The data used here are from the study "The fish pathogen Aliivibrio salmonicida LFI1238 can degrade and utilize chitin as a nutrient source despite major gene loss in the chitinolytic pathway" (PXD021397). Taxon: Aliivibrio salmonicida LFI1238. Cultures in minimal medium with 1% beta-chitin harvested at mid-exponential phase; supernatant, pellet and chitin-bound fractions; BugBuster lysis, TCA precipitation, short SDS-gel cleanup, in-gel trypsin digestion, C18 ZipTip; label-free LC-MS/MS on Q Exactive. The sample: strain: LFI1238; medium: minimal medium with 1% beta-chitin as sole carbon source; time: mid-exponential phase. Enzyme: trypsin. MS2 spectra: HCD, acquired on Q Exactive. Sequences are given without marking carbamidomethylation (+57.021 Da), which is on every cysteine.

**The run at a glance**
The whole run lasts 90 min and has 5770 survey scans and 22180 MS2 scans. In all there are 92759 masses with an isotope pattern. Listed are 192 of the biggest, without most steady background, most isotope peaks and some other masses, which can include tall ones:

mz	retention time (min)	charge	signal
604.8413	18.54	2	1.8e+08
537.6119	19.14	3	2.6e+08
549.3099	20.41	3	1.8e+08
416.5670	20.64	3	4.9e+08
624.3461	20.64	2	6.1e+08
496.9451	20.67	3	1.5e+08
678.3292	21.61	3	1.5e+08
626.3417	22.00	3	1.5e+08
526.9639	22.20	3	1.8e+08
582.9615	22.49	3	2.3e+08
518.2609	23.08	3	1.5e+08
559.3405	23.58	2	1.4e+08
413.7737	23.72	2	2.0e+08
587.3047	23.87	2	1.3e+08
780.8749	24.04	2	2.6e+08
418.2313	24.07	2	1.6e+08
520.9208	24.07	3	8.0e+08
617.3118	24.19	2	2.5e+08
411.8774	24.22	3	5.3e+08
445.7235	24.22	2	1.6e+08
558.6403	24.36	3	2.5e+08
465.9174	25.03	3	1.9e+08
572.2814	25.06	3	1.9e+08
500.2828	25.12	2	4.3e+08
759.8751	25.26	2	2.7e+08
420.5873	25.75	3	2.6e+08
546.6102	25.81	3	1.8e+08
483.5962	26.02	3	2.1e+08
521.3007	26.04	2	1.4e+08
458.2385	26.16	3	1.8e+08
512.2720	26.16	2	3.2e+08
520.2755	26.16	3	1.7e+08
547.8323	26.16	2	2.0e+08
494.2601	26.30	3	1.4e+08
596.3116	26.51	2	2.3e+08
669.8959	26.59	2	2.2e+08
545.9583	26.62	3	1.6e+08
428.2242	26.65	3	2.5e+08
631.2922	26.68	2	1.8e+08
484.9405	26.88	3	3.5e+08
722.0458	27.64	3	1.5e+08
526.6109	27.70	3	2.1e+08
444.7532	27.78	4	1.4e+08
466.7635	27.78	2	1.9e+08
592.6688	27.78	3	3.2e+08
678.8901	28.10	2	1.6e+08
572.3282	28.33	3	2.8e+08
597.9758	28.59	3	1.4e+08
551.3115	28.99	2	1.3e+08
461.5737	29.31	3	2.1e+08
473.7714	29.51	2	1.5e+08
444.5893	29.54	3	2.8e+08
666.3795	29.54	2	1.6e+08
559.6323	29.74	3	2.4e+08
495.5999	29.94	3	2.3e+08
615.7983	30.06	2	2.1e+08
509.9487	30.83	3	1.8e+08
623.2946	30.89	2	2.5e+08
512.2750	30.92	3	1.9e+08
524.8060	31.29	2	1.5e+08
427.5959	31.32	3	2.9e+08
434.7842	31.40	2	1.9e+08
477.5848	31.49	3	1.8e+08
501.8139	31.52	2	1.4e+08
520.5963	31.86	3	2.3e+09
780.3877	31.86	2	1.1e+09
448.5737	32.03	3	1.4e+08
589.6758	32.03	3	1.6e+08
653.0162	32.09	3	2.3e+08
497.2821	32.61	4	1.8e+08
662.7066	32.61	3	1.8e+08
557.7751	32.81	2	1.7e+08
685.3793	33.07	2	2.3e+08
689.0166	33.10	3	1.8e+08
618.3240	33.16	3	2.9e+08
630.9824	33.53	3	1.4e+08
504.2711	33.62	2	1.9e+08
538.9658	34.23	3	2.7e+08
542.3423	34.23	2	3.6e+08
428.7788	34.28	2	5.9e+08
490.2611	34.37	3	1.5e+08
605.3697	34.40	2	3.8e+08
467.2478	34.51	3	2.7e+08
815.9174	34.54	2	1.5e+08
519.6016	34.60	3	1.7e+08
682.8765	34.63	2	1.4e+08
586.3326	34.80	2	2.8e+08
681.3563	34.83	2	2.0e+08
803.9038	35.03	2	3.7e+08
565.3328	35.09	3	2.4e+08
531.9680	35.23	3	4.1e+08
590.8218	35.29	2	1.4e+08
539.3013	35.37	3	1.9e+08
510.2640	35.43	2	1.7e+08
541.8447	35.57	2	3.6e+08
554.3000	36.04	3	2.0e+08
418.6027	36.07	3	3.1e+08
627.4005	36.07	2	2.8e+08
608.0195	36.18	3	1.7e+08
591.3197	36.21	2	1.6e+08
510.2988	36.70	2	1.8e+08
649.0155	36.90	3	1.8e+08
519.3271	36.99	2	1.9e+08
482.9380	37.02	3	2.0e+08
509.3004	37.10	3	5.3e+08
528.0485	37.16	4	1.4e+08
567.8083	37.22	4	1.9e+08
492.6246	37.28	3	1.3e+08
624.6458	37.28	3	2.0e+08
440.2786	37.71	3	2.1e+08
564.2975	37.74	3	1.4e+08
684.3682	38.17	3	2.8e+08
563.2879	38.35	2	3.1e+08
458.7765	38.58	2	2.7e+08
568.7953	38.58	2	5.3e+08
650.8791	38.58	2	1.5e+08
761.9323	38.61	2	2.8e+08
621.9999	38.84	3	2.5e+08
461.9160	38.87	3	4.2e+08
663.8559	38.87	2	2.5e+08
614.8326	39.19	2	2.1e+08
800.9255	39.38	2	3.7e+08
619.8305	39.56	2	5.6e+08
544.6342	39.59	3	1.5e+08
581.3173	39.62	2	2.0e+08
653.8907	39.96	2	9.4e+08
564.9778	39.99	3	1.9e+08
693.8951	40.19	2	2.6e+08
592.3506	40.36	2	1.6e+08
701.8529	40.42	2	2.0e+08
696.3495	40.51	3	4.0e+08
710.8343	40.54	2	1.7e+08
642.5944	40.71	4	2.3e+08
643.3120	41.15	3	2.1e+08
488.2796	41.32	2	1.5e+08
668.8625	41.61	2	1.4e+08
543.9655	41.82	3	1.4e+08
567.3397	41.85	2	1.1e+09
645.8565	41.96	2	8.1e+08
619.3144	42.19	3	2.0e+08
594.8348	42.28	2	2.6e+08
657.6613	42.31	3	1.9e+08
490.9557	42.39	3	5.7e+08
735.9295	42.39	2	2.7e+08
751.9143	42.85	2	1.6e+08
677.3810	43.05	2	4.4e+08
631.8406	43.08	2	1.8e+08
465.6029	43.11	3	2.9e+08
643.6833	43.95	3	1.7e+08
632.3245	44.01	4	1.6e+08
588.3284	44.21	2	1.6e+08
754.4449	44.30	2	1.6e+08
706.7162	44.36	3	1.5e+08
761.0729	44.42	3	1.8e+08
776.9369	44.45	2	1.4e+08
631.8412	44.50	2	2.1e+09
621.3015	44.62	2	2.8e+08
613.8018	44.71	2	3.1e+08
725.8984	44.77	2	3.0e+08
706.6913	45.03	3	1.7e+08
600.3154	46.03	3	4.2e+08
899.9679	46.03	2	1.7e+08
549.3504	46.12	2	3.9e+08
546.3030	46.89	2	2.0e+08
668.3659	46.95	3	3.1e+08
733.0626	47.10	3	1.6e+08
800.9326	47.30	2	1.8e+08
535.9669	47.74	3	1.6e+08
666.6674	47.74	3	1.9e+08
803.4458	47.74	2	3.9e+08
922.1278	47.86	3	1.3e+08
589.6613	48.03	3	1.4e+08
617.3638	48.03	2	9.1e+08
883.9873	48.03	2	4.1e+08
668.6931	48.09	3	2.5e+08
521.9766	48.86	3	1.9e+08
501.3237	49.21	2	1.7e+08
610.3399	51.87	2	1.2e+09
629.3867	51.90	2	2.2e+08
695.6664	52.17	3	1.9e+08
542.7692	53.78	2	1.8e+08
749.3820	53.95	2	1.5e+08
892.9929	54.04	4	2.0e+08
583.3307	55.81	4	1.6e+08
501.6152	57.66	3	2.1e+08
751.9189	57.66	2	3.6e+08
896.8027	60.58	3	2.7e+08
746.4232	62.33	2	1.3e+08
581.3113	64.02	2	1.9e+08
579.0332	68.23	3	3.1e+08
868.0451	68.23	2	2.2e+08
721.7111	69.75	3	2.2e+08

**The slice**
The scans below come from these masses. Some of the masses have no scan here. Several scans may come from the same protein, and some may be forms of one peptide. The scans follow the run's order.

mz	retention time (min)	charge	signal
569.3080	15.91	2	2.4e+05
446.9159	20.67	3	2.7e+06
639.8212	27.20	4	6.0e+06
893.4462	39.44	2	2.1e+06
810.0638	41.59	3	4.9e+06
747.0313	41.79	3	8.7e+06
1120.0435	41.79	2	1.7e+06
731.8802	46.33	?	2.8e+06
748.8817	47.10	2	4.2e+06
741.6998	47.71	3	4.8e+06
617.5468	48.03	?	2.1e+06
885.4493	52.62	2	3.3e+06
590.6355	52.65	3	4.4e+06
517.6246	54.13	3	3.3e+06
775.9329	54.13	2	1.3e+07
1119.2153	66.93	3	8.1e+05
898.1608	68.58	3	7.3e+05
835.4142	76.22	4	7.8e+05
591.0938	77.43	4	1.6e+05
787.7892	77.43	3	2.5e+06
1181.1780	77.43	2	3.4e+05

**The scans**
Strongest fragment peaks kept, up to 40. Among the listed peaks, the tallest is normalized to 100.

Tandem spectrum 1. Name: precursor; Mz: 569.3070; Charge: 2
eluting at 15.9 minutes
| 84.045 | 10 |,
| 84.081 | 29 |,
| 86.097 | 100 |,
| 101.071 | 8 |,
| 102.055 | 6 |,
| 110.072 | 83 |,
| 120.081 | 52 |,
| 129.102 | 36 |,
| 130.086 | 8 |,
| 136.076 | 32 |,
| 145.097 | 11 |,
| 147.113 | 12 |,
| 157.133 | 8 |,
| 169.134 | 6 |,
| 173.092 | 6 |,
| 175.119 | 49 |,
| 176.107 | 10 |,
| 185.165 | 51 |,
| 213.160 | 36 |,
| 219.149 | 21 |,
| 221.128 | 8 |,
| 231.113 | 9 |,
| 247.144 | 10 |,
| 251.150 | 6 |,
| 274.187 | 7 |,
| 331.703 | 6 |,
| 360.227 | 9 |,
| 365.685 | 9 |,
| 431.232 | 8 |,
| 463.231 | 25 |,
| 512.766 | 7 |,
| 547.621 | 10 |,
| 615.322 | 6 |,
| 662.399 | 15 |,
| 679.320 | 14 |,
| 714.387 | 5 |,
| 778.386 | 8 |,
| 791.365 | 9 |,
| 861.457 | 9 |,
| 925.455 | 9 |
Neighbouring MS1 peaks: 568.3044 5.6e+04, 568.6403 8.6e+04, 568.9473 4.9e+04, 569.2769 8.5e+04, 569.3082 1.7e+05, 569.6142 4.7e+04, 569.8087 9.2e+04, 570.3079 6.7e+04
Peaks accounted for: 175.119 (y1) | 679.320 (y5) | 778.386 (y6) | 925.455 (y7) | 463.231 (y7^2) | 512.766 (y8^2) | 213.160 (b2) | 360.227 (b3) | 615.322 (y5-CH4SO) | 714.387 (y6-CH4SO) | 861.457 (y7-CH4SO) | 431.232 (y7-CH4SO^2) | 185.165 (a2) | 219.149 (VF-CO internal) | 247.144 (VF internal) | 84.081 (immonium K-NH3) | 86.097 (immonium L/I) | 120.081 (immonium F)
ID: IVFVNKM[Oxidation]DR
Probability correct: 0.99

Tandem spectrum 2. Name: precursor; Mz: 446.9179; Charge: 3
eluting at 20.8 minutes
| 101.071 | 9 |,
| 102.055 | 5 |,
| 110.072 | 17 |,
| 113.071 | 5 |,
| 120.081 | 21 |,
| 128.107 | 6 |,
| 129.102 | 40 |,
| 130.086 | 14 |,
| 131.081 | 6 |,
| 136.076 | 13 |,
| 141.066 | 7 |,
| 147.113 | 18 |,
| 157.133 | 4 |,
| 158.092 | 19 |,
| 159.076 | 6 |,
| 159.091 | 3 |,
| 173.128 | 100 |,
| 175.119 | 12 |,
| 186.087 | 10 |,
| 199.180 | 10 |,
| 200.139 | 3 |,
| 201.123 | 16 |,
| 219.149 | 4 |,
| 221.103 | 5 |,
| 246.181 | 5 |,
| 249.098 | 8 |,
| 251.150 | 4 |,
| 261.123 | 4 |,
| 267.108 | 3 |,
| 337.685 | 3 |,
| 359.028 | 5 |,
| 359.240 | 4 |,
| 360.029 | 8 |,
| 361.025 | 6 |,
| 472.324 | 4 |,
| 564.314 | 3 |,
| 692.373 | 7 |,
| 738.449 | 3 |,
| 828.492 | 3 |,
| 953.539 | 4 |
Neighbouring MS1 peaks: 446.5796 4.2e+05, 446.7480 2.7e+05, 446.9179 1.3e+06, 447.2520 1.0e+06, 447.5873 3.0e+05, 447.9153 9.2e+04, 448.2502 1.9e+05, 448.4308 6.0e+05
Peaks accounted for: 147.113 (y1) | 246.181 (y2) | 738.449 (y6) | 953.539 (y8) | 201.123 (b2) | 129.102 (y1-H2O) | 130.086 (y1-NH3) | 173.128 (a2) | 131.081 (AS-CO internal) | 141.066 (AS-H2O internal) | 158.092 (NA-CO internal) | 159.076 (AS internal) | 186.087 (NA internal) | 251.150 (LH internal) | 101.071 (immonium Q) | 102.055 (immonium E) | 110.072 (immonium H)
ID: SINASQELHIVK
Probability correct: 0.90

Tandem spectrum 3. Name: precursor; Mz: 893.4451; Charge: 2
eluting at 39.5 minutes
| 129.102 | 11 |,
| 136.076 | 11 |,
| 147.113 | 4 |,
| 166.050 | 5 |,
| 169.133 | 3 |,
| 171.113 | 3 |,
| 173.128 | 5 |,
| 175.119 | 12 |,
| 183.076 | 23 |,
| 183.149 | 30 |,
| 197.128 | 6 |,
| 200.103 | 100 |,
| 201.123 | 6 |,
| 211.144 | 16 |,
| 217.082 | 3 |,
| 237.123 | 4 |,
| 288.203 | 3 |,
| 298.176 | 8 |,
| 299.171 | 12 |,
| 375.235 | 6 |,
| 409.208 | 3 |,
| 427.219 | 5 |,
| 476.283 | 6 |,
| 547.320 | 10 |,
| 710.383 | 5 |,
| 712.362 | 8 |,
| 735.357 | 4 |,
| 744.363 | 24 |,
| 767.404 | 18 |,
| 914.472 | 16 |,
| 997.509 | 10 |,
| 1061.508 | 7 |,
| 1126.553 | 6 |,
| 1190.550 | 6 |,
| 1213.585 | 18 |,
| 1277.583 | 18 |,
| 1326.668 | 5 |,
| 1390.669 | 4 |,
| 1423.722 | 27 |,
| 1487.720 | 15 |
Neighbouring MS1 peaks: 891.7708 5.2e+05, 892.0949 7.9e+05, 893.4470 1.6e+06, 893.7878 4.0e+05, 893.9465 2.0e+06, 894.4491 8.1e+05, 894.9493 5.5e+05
Peaks accounted for: 175.119 (y1) | 288.203 (y2) | 375.235 (y3) | 476.283 (y4) | 547.320 (y5) | 710.383 (y6) | 767.404 (y7) | 914.472 (y8) | 1061.508 (y9) | 1190.550 (y10) | 1277.583 (y11) | 1390.669 (y12) | 1487.720 (y13) | 744.363 (y13^2) | 200.103 (b2) | 299.171 (b3) | 997.509 (y9-CH4SO) | 1126.553 (y10-CH4SO) | 1213.585 (y11-CH4SO) | 1326.668 (y12-CH4SO) | 1423.722 (y13-CH4SO) | 712.362 (y13-CH4SO^2) | 735.357 (y13-H2O^2) | 183.076 (b2-NH3) | 169.133 (VP-CO internal) | 173.128 (LS-CO internal) | 183.149 (PL-CO internal) | 197.128 (VP internal) | 201.123 (LS internal) | 211.144 (PL internal) | 217.082 (SE internal) | 298.176 (PLS internal) | 427.219 (PLSE internal) | 136.076 (immonium Y)
ID: AQVPLSEM[Oxidation]FGYATSLR
Probability correct: 0.99

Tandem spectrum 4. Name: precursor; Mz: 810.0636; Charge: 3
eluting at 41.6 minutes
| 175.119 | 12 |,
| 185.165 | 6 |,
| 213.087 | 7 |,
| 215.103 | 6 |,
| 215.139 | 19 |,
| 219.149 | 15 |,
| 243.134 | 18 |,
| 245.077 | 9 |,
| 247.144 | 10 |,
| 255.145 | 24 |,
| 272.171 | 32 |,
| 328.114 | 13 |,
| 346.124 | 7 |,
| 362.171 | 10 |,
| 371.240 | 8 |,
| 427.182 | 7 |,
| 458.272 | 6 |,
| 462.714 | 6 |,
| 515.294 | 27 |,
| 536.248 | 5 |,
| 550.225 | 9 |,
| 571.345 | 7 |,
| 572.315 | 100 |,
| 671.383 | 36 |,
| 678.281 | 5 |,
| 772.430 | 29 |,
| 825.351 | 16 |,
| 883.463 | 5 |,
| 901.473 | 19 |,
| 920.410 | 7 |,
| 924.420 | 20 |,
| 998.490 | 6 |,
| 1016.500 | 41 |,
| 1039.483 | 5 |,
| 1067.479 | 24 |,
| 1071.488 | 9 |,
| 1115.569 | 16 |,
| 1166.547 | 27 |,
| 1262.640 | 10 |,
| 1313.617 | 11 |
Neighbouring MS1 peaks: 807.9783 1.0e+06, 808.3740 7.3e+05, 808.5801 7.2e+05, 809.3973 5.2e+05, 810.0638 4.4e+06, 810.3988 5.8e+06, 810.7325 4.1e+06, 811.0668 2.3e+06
Peaks accounted for: 175.119 (y1) | 272.171 (y2) | 371.240 (y3) | 458.272 (y4) | 515.294 (y5) | 572.315 (y6) | 671.383 (y7) | 772.430 (y8) | 901.473 (y9) | 1016.500 (y10) | 1115.569 (y11) | 1262.640 (y12) | 243.134 (b2) | 920.410 (b9) | 1067.479 (b10) | 1166.547 (b11) | 1313.617 (b12) | 255.145 (y2-NH3) | 883.463 (y9-H2O) | 998.490 (y10-H2O) | 215.139 (a2) | 1039.483 (a10) | 215.103 (VD internal) | 219.149 (FV-CO internal) | 245.077 (DE internal) | 247.144 (FV internal) | 328.114 (DET-H2O internal) | 346.124 (DET internal) | 362.171 (FVD internal) | 427.182 (EPAE internal) | 550.225 (PAEHD internal)
ID: IEPAEHDAGFVFVDETVGGSVPR
Probability correct: 0.99

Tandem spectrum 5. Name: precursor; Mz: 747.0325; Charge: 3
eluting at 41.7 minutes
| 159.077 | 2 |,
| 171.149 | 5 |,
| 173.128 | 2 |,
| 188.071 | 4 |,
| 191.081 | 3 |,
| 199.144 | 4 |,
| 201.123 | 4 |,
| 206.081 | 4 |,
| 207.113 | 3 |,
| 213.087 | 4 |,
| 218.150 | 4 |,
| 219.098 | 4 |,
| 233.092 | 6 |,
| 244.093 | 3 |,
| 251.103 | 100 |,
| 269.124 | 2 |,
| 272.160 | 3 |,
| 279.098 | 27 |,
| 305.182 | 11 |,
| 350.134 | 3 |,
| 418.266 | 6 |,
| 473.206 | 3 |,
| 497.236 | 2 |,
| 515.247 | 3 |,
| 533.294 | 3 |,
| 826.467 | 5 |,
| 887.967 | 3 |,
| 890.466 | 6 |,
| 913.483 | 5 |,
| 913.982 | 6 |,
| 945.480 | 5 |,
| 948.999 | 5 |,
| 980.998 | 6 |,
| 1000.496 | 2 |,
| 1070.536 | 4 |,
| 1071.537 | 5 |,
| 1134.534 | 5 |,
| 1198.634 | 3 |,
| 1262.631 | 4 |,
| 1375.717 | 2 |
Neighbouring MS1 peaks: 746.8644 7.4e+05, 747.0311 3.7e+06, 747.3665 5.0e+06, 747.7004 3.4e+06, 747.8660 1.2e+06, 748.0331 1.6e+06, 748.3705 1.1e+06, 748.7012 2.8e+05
Peaks accounted for: 218.150 (y2) | 305.182 (y3) | 418.266 (y4) | 533.294 (y5) | 890.466 (y8) | 1134.534 (y10) | 1262.631 (y11) | 1375.717 (y12) | 887.967 (y17^2) | 945.480 (y18^2) | 980.998 (y19^2) | 279.098 (b2) | 350.134 (b3) | 201.123 (y2-NH3) | 826.467 (y8-CH4SO) | 1070.536 (y10-CH4SO) | 1198.634 (y11-CH4SO) | 913.483 (y18-CH4SO^2) | 948.999 (y19-CH4SO^2) | 251.103 (a2) | 159.077 (TG internal) | 244.093 (AN[Deamidated]G internal) | 272.160 (TGL internal) | 473.206 (PLM[Oxidation]D internal) | 913.982 (y18-CH4SO^2 iso1) | 1071.537 (y10-CH4SO iso1)
ID: DYAN[Deamidated]GATGLLKDEPLM[Oxidation]DISAK
Probability correct: 0.90

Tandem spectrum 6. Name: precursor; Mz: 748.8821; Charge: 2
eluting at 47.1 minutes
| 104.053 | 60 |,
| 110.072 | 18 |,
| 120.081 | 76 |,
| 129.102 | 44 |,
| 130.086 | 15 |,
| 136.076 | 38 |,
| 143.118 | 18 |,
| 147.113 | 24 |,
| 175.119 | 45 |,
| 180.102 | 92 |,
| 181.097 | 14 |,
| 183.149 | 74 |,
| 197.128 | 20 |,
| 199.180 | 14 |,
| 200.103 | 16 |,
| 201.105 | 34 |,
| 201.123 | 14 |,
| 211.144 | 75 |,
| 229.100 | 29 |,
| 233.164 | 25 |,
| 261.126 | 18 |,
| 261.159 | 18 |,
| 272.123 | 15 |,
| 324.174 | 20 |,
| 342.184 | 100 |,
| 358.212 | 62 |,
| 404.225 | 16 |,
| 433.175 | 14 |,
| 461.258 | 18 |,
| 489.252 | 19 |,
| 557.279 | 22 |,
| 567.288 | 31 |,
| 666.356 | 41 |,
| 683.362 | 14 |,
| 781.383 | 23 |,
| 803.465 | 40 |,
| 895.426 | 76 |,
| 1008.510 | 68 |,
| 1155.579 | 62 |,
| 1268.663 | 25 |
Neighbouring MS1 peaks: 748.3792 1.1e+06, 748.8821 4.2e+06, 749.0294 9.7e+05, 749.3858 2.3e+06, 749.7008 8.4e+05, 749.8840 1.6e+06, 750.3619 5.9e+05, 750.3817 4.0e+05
Peaks accounted for: 175.119 (y1) | 404.225 (y4) | 567.288 (y5) | 666.356 (y6) | 781.383 (y7) | 895.426 (y8) | 1008.510 (y9) | 1155.579 (y10) | 1268.663 (y11) | 683.362 (y12^2) | 229.100 (b2) | 342.184 (b3) | 489.252 (b4) | 324.174 (b3-H2O) | 201.105 (a2) | 461.258 (a4) | 183.149 (PL-CO internal) | 211.144 (PL internal) | 233.164 (LF-CO internal) | 261.159 (LF internal) | 358.212 (PLF internal) | 104.053 (immonium M) | 120.081 (immonium F) | 136.076 (immonium Y)
ID: MPLFLNDVYSAAR
Probability correct: 0.99

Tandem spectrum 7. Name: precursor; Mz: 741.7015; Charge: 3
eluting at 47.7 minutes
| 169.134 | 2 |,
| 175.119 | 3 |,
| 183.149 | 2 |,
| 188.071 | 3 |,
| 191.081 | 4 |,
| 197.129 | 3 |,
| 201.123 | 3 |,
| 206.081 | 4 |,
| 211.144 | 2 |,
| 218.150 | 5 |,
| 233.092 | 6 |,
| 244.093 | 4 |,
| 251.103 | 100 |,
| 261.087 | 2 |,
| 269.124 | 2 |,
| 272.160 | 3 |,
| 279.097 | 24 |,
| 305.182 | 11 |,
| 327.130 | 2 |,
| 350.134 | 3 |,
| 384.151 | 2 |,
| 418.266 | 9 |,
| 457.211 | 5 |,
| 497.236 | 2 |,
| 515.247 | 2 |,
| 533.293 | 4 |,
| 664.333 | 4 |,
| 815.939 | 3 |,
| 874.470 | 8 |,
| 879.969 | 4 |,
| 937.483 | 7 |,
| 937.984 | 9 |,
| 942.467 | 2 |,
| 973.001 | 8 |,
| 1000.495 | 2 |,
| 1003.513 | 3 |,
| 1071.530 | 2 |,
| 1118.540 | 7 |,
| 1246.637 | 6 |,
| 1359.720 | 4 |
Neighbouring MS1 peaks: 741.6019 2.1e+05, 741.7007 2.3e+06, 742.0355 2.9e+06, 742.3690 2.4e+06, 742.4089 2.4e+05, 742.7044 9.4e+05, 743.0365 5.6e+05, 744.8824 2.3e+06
Compared with scan 5, the neutral mass is about 15.99 Da lighter. Recurring here: that scan's b2, b3, y2, y3, y4 and y5. Moved by the same mass, divided by the ion's charge: that scan's y8 to 874.470, y10 to 1118.540, y11 to 1246.637, y12 to 1359.720, y17^2 to 879.969.
Peaks accounted for: 218.150 (y2) | 305.182 (y3) | 418.266 (y4) | 533.293 (y5) | 664.333 (y6) | 874.470 (y8) | 1003.513 (y9) | 1118.540 (y10) | 1246.637 (y11) | 1359.720 (y12) | 815.939 (y15^2) | 879.969 (y17^2) | 937.483 (y18^2) | 973.001 (y19^2) | 279.097 (b2) | 350.134 (b3) | 201.123 (y2-NH3) | 261.087 (b2-H2O) | 251.103 (a2) | 183.149 (PL-CO internal) | 211.144 (PL internal) | 244.093 (AN[Deamidated]G internal) | 272.160 (TGL internal) | 457.211 (PLMD internal) | 937.984 (y18^2 iso1)
ID: DYAN[Deamidated]GATGLLKDEPLMDISAK
Probability correct: 0.90

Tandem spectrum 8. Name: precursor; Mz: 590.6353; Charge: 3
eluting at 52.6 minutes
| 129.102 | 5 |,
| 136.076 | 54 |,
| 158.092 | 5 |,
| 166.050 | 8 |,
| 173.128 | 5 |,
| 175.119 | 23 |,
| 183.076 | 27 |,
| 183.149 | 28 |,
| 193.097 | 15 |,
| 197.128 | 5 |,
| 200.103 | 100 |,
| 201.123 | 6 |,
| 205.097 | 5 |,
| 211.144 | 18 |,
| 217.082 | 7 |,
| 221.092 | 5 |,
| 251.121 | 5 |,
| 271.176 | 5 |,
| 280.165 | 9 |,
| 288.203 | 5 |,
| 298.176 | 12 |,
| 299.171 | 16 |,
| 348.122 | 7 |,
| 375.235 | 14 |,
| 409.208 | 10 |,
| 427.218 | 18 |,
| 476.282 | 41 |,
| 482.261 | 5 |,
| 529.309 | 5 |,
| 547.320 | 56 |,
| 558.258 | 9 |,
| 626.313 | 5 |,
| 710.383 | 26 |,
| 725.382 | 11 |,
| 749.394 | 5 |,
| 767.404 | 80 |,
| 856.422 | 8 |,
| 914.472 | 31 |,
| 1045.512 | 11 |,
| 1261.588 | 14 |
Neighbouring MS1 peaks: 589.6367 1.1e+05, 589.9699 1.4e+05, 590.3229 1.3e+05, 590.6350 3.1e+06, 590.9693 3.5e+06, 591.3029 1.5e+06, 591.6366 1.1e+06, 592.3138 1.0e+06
Compared with scan 3, the neutral mass is about 15.99 Da lighter. The peaks in common include that scan's y1, y2, y3, y4, y5, y6, y7 and y8. Moved by the same mass: that scan's y9 to 1045.512, y11 to 1261.588.
Peaks accounted for: 175.119 (y1) | 288.203 (y2) | 375.235 (y3) | 476.282 (y4) | 547.320 (y5) | 710.383 (y6) | 767.404 (y7) | 914.472 (y8) | 1045.512 (y9) | 1261.588 (y11) | 200.103 (b2) | 299.171 (b3) | 725.382 (b7) | 856.422 (b8) | 158.092 (y1-NH3) | 529.309 (y5-H2O) | 749.394 (y7-H2O) | 183.076 (b2-NH3) | 271.176 (a3) | 173.128 (LS-CO internal) | 183.149 (PL-CO internal) | 193.097 (GY-CO internal) | 197.128 (VP internal) | 201.123 (LS internal) | 205.097 (FG internal) | 211.144 (PL internal) | 217.082 (SE internal) | 221.092 (GY internal) | 280.165 (PLS-H2O internal) | 298.176 (PLS internal) | 348.122 (SEM internal) | 427.218 (PLSE internal) | 558.258 (PLSEM internal) | 136.076 (immonium Y)
ID: AQVPLSEMFGYATSLR
Probability correct: 0.99

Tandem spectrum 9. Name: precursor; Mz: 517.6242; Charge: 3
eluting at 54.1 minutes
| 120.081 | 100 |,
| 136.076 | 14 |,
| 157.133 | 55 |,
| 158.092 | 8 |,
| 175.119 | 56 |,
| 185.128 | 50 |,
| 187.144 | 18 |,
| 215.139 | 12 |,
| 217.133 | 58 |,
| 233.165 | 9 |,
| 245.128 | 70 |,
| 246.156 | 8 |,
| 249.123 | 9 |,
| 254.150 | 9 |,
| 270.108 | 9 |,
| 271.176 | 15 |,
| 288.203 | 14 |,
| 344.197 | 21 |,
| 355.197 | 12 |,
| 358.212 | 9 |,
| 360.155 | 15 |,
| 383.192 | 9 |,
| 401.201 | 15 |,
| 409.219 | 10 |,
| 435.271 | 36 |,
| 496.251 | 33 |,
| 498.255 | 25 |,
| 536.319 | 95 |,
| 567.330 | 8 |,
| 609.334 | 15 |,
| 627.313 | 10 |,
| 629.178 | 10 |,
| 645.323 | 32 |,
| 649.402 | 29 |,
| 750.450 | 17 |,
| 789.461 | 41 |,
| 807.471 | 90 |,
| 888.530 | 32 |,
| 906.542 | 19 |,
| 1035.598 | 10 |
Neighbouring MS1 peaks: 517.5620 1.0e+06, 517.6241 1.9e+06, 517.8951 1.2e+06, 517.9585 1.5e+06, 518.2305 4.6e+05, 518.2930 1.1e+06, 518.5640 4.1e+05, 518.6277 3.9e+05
Peaks accounted for: 175.119 (y1) | 288.203 (y2) | 435.271 (y3) | 536.319 (y4) | 649.402 (y5) | 750.450 (y6) | 807.471 (y7) | 906.542 (y8) | 185.128 (b2) | 401.201 (b4) | 498.255 (b5) | 645.323 (b6) | 158.092 (y1-NH3) | 271.176 (y2-NH3) | 789.461 (y7-H2O) | 888.530 (y8-H2O) | 1035.598 (y9-H2O) | 383.192 (b4-H2O) | 627.313 (b6-H2O) | 157.133 (a2) | 187.144 (TL-CO internal) | 215.139 (TL internal) | 217.133 (PF-CO internal) | 245.128 (PF internal) | 249.123 (TF internal) | 344.197 (PFV internal) | 360.155 (DPF internal) | 120.081 (immonium F)
ID: IATDPFVGTLTFIR
Probability correct: 0.99

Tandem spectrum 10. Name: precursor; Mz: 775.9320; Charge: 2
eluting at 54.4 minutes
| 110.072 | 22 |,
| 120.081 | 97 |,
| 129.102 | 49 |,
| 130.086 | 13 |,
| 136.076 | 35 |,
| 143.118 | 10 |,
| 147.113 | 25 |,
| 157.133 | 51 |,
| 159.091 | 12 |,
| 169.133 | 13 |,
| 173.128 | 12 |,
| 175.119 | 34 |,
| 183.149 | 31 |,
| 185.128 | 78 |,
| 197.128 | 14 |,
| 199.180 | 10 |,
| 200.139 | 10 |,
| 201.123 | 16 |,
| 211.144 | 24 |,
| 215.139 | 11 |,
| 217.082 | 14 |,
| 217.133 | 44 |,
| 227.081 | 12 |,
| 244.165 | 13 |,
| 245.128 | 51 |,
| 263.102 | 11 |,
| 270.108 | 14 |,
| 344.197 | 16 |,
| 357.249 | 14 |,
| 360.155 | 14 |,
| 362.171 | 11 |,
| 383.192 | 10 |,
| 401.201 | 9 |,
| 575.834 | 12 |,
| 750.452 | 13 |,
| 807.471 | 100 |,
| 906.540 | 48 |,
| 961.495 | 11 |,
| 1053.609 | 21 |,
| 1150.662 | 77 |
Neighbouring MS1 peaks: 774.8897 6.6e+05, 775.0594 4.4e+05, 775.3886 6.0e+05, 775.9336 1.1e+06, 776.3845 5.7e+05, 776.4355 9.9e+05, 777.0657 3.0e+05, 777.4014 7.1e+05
The same neutral mass as scan 9, at another charge and at about the same time. Recurring here: that scan's b2, b4, y1, y6, y7 and y8.
Peaks accounted for: 175.119 (y1) | 750.452 (y6) | 807.471 (y7) | 906.540 (y8) | 1053.609 (y9) | 1150.662 (y10) | 575.834 (y10^2) | 185.128 (b2) | 401.201 (b4) | 383.192 (b4-H2O) | 157.133 (a2) | 197.128 (TL-H2O internal) | 215.139 (TL internal) | 217.082 (TD internal) | 217.133 (PF-CO internal) | 245.128 (PF internal) | 344.197 (PFV internal) | 360.155 (DPF internal) | 120.081 (immonium F)
ID: IATDPFVGTLTFIR
Probability correct: 0.99

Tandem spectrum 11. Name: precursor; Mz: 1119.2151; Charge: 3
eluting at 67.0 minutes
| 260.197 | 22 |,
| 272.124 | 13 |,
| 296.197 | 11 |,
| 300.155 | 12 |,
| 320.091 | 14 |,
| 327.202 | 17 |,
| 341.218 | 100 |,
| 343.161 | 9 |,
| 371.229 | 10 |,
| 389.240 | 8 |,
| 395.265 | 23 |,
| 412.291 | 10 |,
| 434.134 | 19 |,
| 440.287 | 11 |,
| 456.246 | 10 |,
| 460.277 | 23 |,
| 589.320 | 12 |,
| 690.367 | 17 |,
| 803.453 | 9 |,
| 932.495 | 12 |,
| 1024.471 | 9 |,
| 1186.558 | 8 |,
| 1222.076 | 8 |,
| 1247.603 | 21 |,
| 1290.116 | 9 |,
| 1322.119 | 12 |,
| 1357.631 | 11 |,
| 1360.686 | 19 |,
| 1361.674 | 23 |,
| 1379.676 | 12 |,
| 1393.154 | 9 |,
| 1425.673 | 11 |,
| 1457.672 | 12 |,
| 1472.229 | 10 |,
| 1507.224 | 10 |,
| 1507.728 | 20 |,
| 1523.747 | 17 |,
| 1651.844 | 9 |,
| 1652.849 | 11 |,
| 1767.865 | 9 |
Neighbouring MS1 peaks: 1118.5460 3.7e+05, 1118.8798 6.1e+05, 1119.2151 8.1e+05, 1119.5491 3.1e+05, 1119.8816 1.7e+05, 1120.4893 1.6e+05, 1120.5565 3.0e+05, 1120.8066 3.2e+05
Peaks accounted for: 260.197 (y2) | 389.240 (y3) | 460.277 (y4) | 589.320 (y5) | 690.367 (y6) | 803.453 (y7) | 932.495 (y8) | 1247.603 (y11) | 1360.686 (y12) | 1523.747 (y13) | 1651.844 (y14) | 1186.558 (y20^2) | 1222.076 (y21^2) | 1322.119 (y23^2) | 1357.631 (y24^2) | 1393.154 (y25^2) | 1457.672 (y26^2) | 341.218 (b3) | 440.287 (b4) | 371.229 (y3-H2O) | 1290.116 (y23-CH4SO^2) | 1425.673 (y26-CH4SO^2) | 412.291 (a4) | 272.124 (EAA internal) | 300.155 (VEA internal) | 327.202 (NLV internal) | 343.161 (EAAA internal) | 456.246 (NLVE internal) | 1652.849 (y14 iso1)
ID: LNLVEAAAEASEELM[Oxidation]DKYLEGEELTEAEIK as its M+2 isotope
Probability correct: 0.99

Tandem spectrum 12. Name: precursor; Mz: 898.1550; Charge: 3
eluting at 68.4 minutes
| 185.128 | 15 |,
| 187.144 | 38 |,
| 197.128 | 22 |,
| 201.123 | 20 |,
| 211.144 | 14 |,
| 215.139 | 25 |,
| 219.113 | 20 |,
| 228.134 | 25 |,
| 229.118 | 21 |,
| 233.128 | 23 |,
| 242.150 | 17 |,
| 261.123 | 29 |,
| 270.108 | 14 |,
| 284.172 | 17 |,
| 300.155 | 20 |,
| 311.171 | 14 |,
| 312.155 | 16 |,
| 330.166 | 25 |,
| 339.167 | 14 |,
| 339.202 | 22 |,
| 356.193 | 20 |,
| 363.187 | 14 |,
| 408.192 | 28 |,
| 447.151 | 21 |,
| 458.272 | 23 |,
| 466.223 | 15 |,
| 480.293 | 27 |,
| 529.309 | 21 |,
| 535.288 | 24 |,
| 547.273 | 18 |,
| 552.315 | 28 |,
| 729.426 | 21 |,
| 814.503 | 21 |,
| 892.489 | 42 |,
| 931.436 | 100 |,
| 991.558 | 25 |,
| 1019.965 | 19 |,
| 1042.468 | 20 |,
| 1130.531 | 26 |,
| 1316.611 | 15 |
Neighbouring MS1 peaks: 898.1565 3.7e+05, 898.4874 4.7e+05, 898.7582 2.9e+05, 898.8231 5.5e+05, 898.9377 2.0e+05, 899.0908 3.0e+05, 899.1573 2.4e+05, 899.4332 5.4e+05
Peaks accounted for: 458.272 (y4) | 529.309 (y5) | 729.426 (y7) | 892.489 (y8) | 991.558 (y9) | 215.139 (b2) | 330.166 (b3) | 197.128 (b2-H2O) | 312.155 (b3-H2O) | 187.144 (a2)
ID: TIDLIKEDLGQIDM[Oxidation]VVYSLASPVR as its M+1 isotope
Probability correct: 0.90

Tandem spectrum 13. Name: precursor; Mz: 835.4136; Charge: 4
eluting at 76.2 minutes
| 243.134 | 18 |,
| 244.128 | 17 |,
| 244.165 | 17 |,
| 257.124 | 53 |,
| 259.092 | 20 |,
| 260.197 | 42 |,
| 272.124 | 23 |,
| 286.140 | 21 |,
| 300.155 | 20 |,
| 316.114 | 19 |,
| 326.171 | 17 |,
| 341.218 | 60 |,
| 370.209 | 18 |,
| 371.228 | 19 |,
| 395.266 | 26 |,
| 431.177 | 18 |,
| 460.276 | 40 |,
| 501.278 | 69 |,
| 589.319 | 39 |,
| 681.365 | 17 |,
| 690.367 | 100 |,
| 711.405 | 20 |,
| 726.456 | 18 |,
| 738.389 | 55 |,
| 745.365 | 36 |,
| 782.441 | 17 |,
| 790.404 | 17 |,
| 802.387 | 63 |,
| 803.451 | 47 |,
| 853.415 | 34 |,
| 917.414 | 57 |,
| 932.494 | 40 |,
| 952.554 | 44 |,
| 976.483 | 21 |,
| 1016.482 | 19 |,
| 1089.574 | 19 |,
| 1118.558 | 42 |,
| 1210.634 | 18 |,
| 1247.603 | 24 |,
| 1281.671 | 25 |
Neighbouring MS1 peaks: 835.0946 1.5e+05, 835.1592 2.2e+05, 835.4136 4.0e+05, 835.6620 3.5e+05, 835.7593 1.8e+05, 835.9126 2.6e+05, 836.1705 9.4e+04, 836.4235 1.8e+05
Peaks accounted for: 260.197 (y2) | 460.276 (y4) | 589.319 (y5) | 690.367 (y6) | 803.451 (y7) | 932.494 (y8) | 1118.558 (y10) | 1247.603 (y11) | 341.218 (b3) | 711.405 (b7) | 782.441 (b8) | 371.228 (y3-H2O) | 272.124 (EAA internal) | 300.155 (VEA internal) | 316.114 (EGE internal) | 431.177 (TEAE internal)
ID: LNLVEAAAEASEELMDKYLEGEELTEAEIK as its M+1 isotope
Probability correct: 0.90

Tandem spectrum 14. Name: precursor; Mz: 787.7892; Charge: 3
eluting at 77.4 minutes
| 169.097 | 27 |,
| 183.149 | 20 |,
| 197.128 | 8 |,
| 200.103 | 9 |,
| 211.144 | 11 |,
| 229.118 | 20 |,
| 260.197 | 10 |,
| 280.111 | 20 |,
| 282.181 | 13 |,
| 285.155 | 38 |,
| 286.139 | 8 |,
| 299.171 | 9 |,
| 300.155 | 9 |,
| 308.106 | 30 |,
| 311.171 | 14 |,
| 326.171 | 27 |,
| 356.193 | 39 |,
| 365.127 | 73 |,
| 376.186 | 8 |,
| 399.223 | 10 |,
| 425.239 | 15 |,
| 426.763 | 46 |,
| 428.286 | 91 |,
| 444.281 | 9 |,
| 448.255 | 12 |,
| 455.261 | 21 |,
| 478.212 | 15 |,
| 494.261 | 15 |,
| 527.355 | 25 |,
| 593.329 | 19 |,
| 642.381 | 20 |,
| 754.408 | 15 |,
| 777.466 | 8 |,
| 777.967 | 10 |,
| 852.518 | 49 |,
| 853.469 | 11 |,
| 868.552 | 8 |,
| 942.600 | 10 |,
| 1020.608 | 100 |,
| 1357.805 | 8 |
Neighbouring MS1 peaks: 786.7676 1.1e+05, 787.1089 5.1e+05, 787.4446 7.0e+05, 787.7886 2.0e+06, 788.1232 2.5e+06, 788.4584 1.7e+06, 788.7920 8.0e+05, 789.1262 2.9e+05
Peaks accounted for: 260.197 (y2) | 428.286 (y4) | 527.355 (y5) | 642.381 (y6) | 852.518 (y8) | 426.763 (y8^2) | 1020.608 (y10) | 285.155 (b3) | 356.193 (b4) | 455.261 (b5) | 754.408 (b8) | 853.469 (b9) | 169.097 (PA internal) | 183.149 (LP-CO internal) | 197.128 (VP internal) | 200.103 (QA internal) | 211.144 (LP internal) | 229.118 (LD internal) | 282.181 (LPA internal) | 286.139 (DAV internal) | 299.171 (VQA internal) | 300.155 (LDA internal) | 326.171 (PID internal) | 376.186 (VEF internal) | 399.223 (AVLD internal) | 425.239 (PIDV internal) | 494.261 (PAPID internal) | 593.329 (PAPIDV internal)
ID: GVQAVLDAVVEFLPAPIDVPAIK
Probability correct: 0.99

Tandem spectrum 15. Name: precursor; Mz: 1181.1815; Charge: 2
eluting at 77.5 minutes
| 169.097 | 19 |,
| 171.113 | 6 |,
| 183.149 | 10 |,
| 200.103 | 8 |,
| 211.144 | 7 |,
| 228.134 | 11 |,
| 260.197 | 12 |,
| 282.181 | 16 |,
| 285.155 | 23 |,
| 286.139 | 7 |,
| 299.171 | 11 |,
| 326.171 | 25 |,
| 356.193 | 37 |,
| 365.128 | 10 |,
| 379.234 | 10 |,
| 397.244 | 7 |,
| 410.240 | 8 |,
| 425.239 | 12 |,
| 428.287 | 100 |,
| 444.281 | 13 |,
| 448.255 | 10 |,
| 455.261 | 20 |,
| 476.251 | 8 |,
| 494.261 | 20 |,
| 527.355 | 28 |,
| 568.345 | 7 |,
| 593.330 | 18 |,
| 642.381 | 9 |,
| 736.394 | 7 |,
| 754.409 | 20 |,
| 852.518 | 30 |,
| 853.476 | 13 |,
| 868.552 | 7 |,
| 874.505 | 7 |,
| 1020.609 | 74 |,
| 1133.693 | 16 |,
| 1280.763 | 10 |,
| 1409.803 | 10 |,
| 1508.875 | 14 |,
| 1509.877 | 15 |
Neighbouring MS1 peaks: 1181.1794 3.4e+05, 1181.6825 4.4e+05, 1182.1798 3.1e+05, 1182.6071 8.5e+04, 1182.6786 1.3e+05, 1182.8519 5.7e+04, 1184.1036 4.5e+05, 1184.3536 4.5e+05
The same neutral mass as scan 14, in a different charge state and at about the same time. Recurring here: that scan's b8, b9, y2, y4, y5, y6, y8 and y10.
Peaks accounted for: 260.197 (y2) | 428.287 (y4) | 527.355 (y5) | 642.381 (y6) | 852.518 (y8) | 1020.609 (y10) | 1133.693 (y11) | 1280.763 (y12) | 1409.803 (y13) | 1508.875 (y14) | 285.155 (b3) | 356.193 (b4) | 455.261 (b5) | 568.345 (b6) | 754.409 (b8) | 853.476 (b9) | 736.394 (b8-H2O) | 169.097 (PA internal) | 171.113 (AV internal) | 183.149 (LP-CO internal) | 200.103 (QA internal) | 211.144 (LP internal) | 228.134 (VQ internal) | 282.181 (LPA internal) | 286.139 (DAV internal) | 299.171 (VQA internal) | 326.171 (PID internal) | 379.234 (LPAP internal) | 425.239 (PIDV internal) | 494.261 (PAPID internal) | 593.330 (PAPIDV internal) | 1509.877 (y14 iso1)
ID: GVQAVLDAVVEFLPAPIDVPAIK
Probability correct: 0.99

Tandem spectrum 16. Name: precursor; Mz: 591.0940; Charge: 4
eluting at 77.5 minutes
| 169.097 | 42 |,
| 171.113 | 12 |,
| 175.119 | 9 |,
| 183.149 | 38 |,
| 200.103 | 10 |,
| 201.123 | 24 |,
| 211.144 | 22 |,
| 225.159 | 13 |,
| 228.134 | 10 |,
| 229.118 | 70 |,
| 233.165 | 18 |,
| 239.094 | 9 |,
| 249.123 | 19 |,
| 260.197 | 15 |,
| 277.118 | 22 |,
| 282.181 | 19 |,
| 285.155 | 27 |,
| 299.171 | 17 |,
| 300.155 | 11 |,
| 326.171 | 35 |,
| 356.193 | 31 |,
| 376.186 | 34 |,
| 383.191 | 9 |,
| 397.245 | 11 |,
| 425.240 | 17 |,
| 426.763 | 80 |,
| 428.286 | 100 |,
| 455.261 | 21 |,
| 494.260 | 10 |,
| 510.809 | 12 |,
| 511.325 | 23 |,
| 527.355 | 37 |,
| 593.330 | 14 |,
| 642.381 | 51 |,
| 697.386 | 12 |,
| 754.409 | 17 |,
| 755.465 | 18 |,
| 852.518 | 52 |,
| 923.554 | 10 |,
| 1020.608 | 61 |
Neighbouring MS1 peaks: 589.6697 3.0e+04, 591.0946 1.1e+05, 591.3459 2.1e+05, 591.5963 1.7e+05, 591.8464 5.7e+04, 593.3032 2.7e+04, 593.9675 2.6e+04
The same neutral mass as scan 14, in a different charge state and at about the same time. Recurring here: that scan's b8, y2, y4, y5, y6, y8, y8^2 and y10.
Peaks accounted for: 260.197 (y2) | 428.286 (y4) | 527.355 (y5) | 642.381 (y6) | 755.465 (y7) | 852.518 (y8) | 426.763 (y8^2) | 923.554 (y9) | 1020.608 (y10) | 510.809 (y10^2) | 285.155 (b3) | 356.193 (b4) | 455.261 (b5) | 754.409 (b8) | 169.097 (PA internal) | 171.113 (AV internal) | 183.149 (LP-CO internal) | 200.103 (QA internal) | 201.123 (LD-CO internal) | 211.144 (LP internal) | 228.134 (VQ internal) | 229.118 (LD internal) | 249.123 (EF-CO internal) | 277.118 (EF internal) | 282.181 (LPA internal) | 299.171 (VQA internal) | 300.155 (LDA internal) | 326.171 (PID internal) | 376.186 (VEF internal) | 383.191 (DVPA internal) | 425.240 (PIDV internal) | 494.260 (PAPID internal) | 593.330 (PAPIDV internal)
ID: GVQAVLDAVVEFLPAPIDVPAIK
Probability correct: 0.99

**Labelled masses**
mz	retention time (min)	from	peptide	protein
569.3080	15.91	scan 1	IVFVNKM[Oxidation]DR	fusA
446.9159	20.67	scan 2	SINASQELHIVK	Probable exclusion protein (B6EIQ0)
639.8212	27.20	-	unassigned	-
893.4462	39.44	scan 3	AQVPLSEM[Oxidation]FGYATSLR	fusA
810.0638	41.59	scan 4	IEPAEHDAGFVFVDETVGGSVPR	fusA
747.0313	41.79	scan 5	DYAN[Deamidated]GATGLLKDEPLM[Oxidation]DISAK	Z-ring associated protein G (B6ELY7)
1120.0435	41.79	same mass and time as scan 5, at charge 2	DYAN[Deamidated]GATGLLKDEPLM[Oxidation]DISAK	Z-ring associated protein G (B6ELY7)
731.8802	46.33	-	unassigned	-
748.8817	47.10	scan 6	MPLFLNDVYSAAR	Probable exclusion protein (B6EIQ0)
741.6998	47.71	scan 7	DYAN[Deamidated]GATGLLKDEPLMDISAK	Z-ring associated protein G (B6ELY7)
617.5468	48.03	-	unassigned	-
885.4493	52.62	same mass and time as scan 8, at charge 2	AQVPLSEMFGYATSLR	fusA
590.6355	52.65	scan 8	AQVPLSEMFGYATSLR	fusA
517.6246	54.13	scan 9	IATDPFVGTLTFIR	fusA
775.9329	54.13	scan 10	IATDPFVGTLTFIR	fusA
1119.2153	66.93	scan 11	LNLVEAAAEASEELM[Oxidation]DKYLEGEELTEAEIK as its M+2 isotope	fusA
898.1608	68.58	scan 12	TIDLIKEDLGQIDM[Oxidation]VVYSLASPVR as its M+1 isotope	fabV
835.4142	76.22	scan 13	LNLVEAAAEASEELMDKYLEGEELTEAEIK as its M+1 isotope	fusA
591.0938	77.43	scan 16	GVQAVLDAVVEFLPAPIDVPAIK	fusA
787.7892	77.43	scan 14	GVQAVLDAVVEFLPAPIDVPAIK	fusA
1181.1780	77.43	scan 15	GVQAVLDAVVEFLPAPIDVPAIK	fusA

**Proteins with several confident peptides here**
- Scans 1, 3, 4, 8, 9, 10, 11, 13, 14, 15 and 16: 6 peptides of Elongation factor G (fusA, B6EPR7). These scans cover residues 138-146, 220-249, 274-296, 322-335, 519-541 and 651-666 of its 695 residues.
- Scans 2 and 6: 2 peptides of Probable exclusion protein (VSAL_I1009, B6EIQ0). These scans cover residues 151-163 and 211-222 of its 262 residues.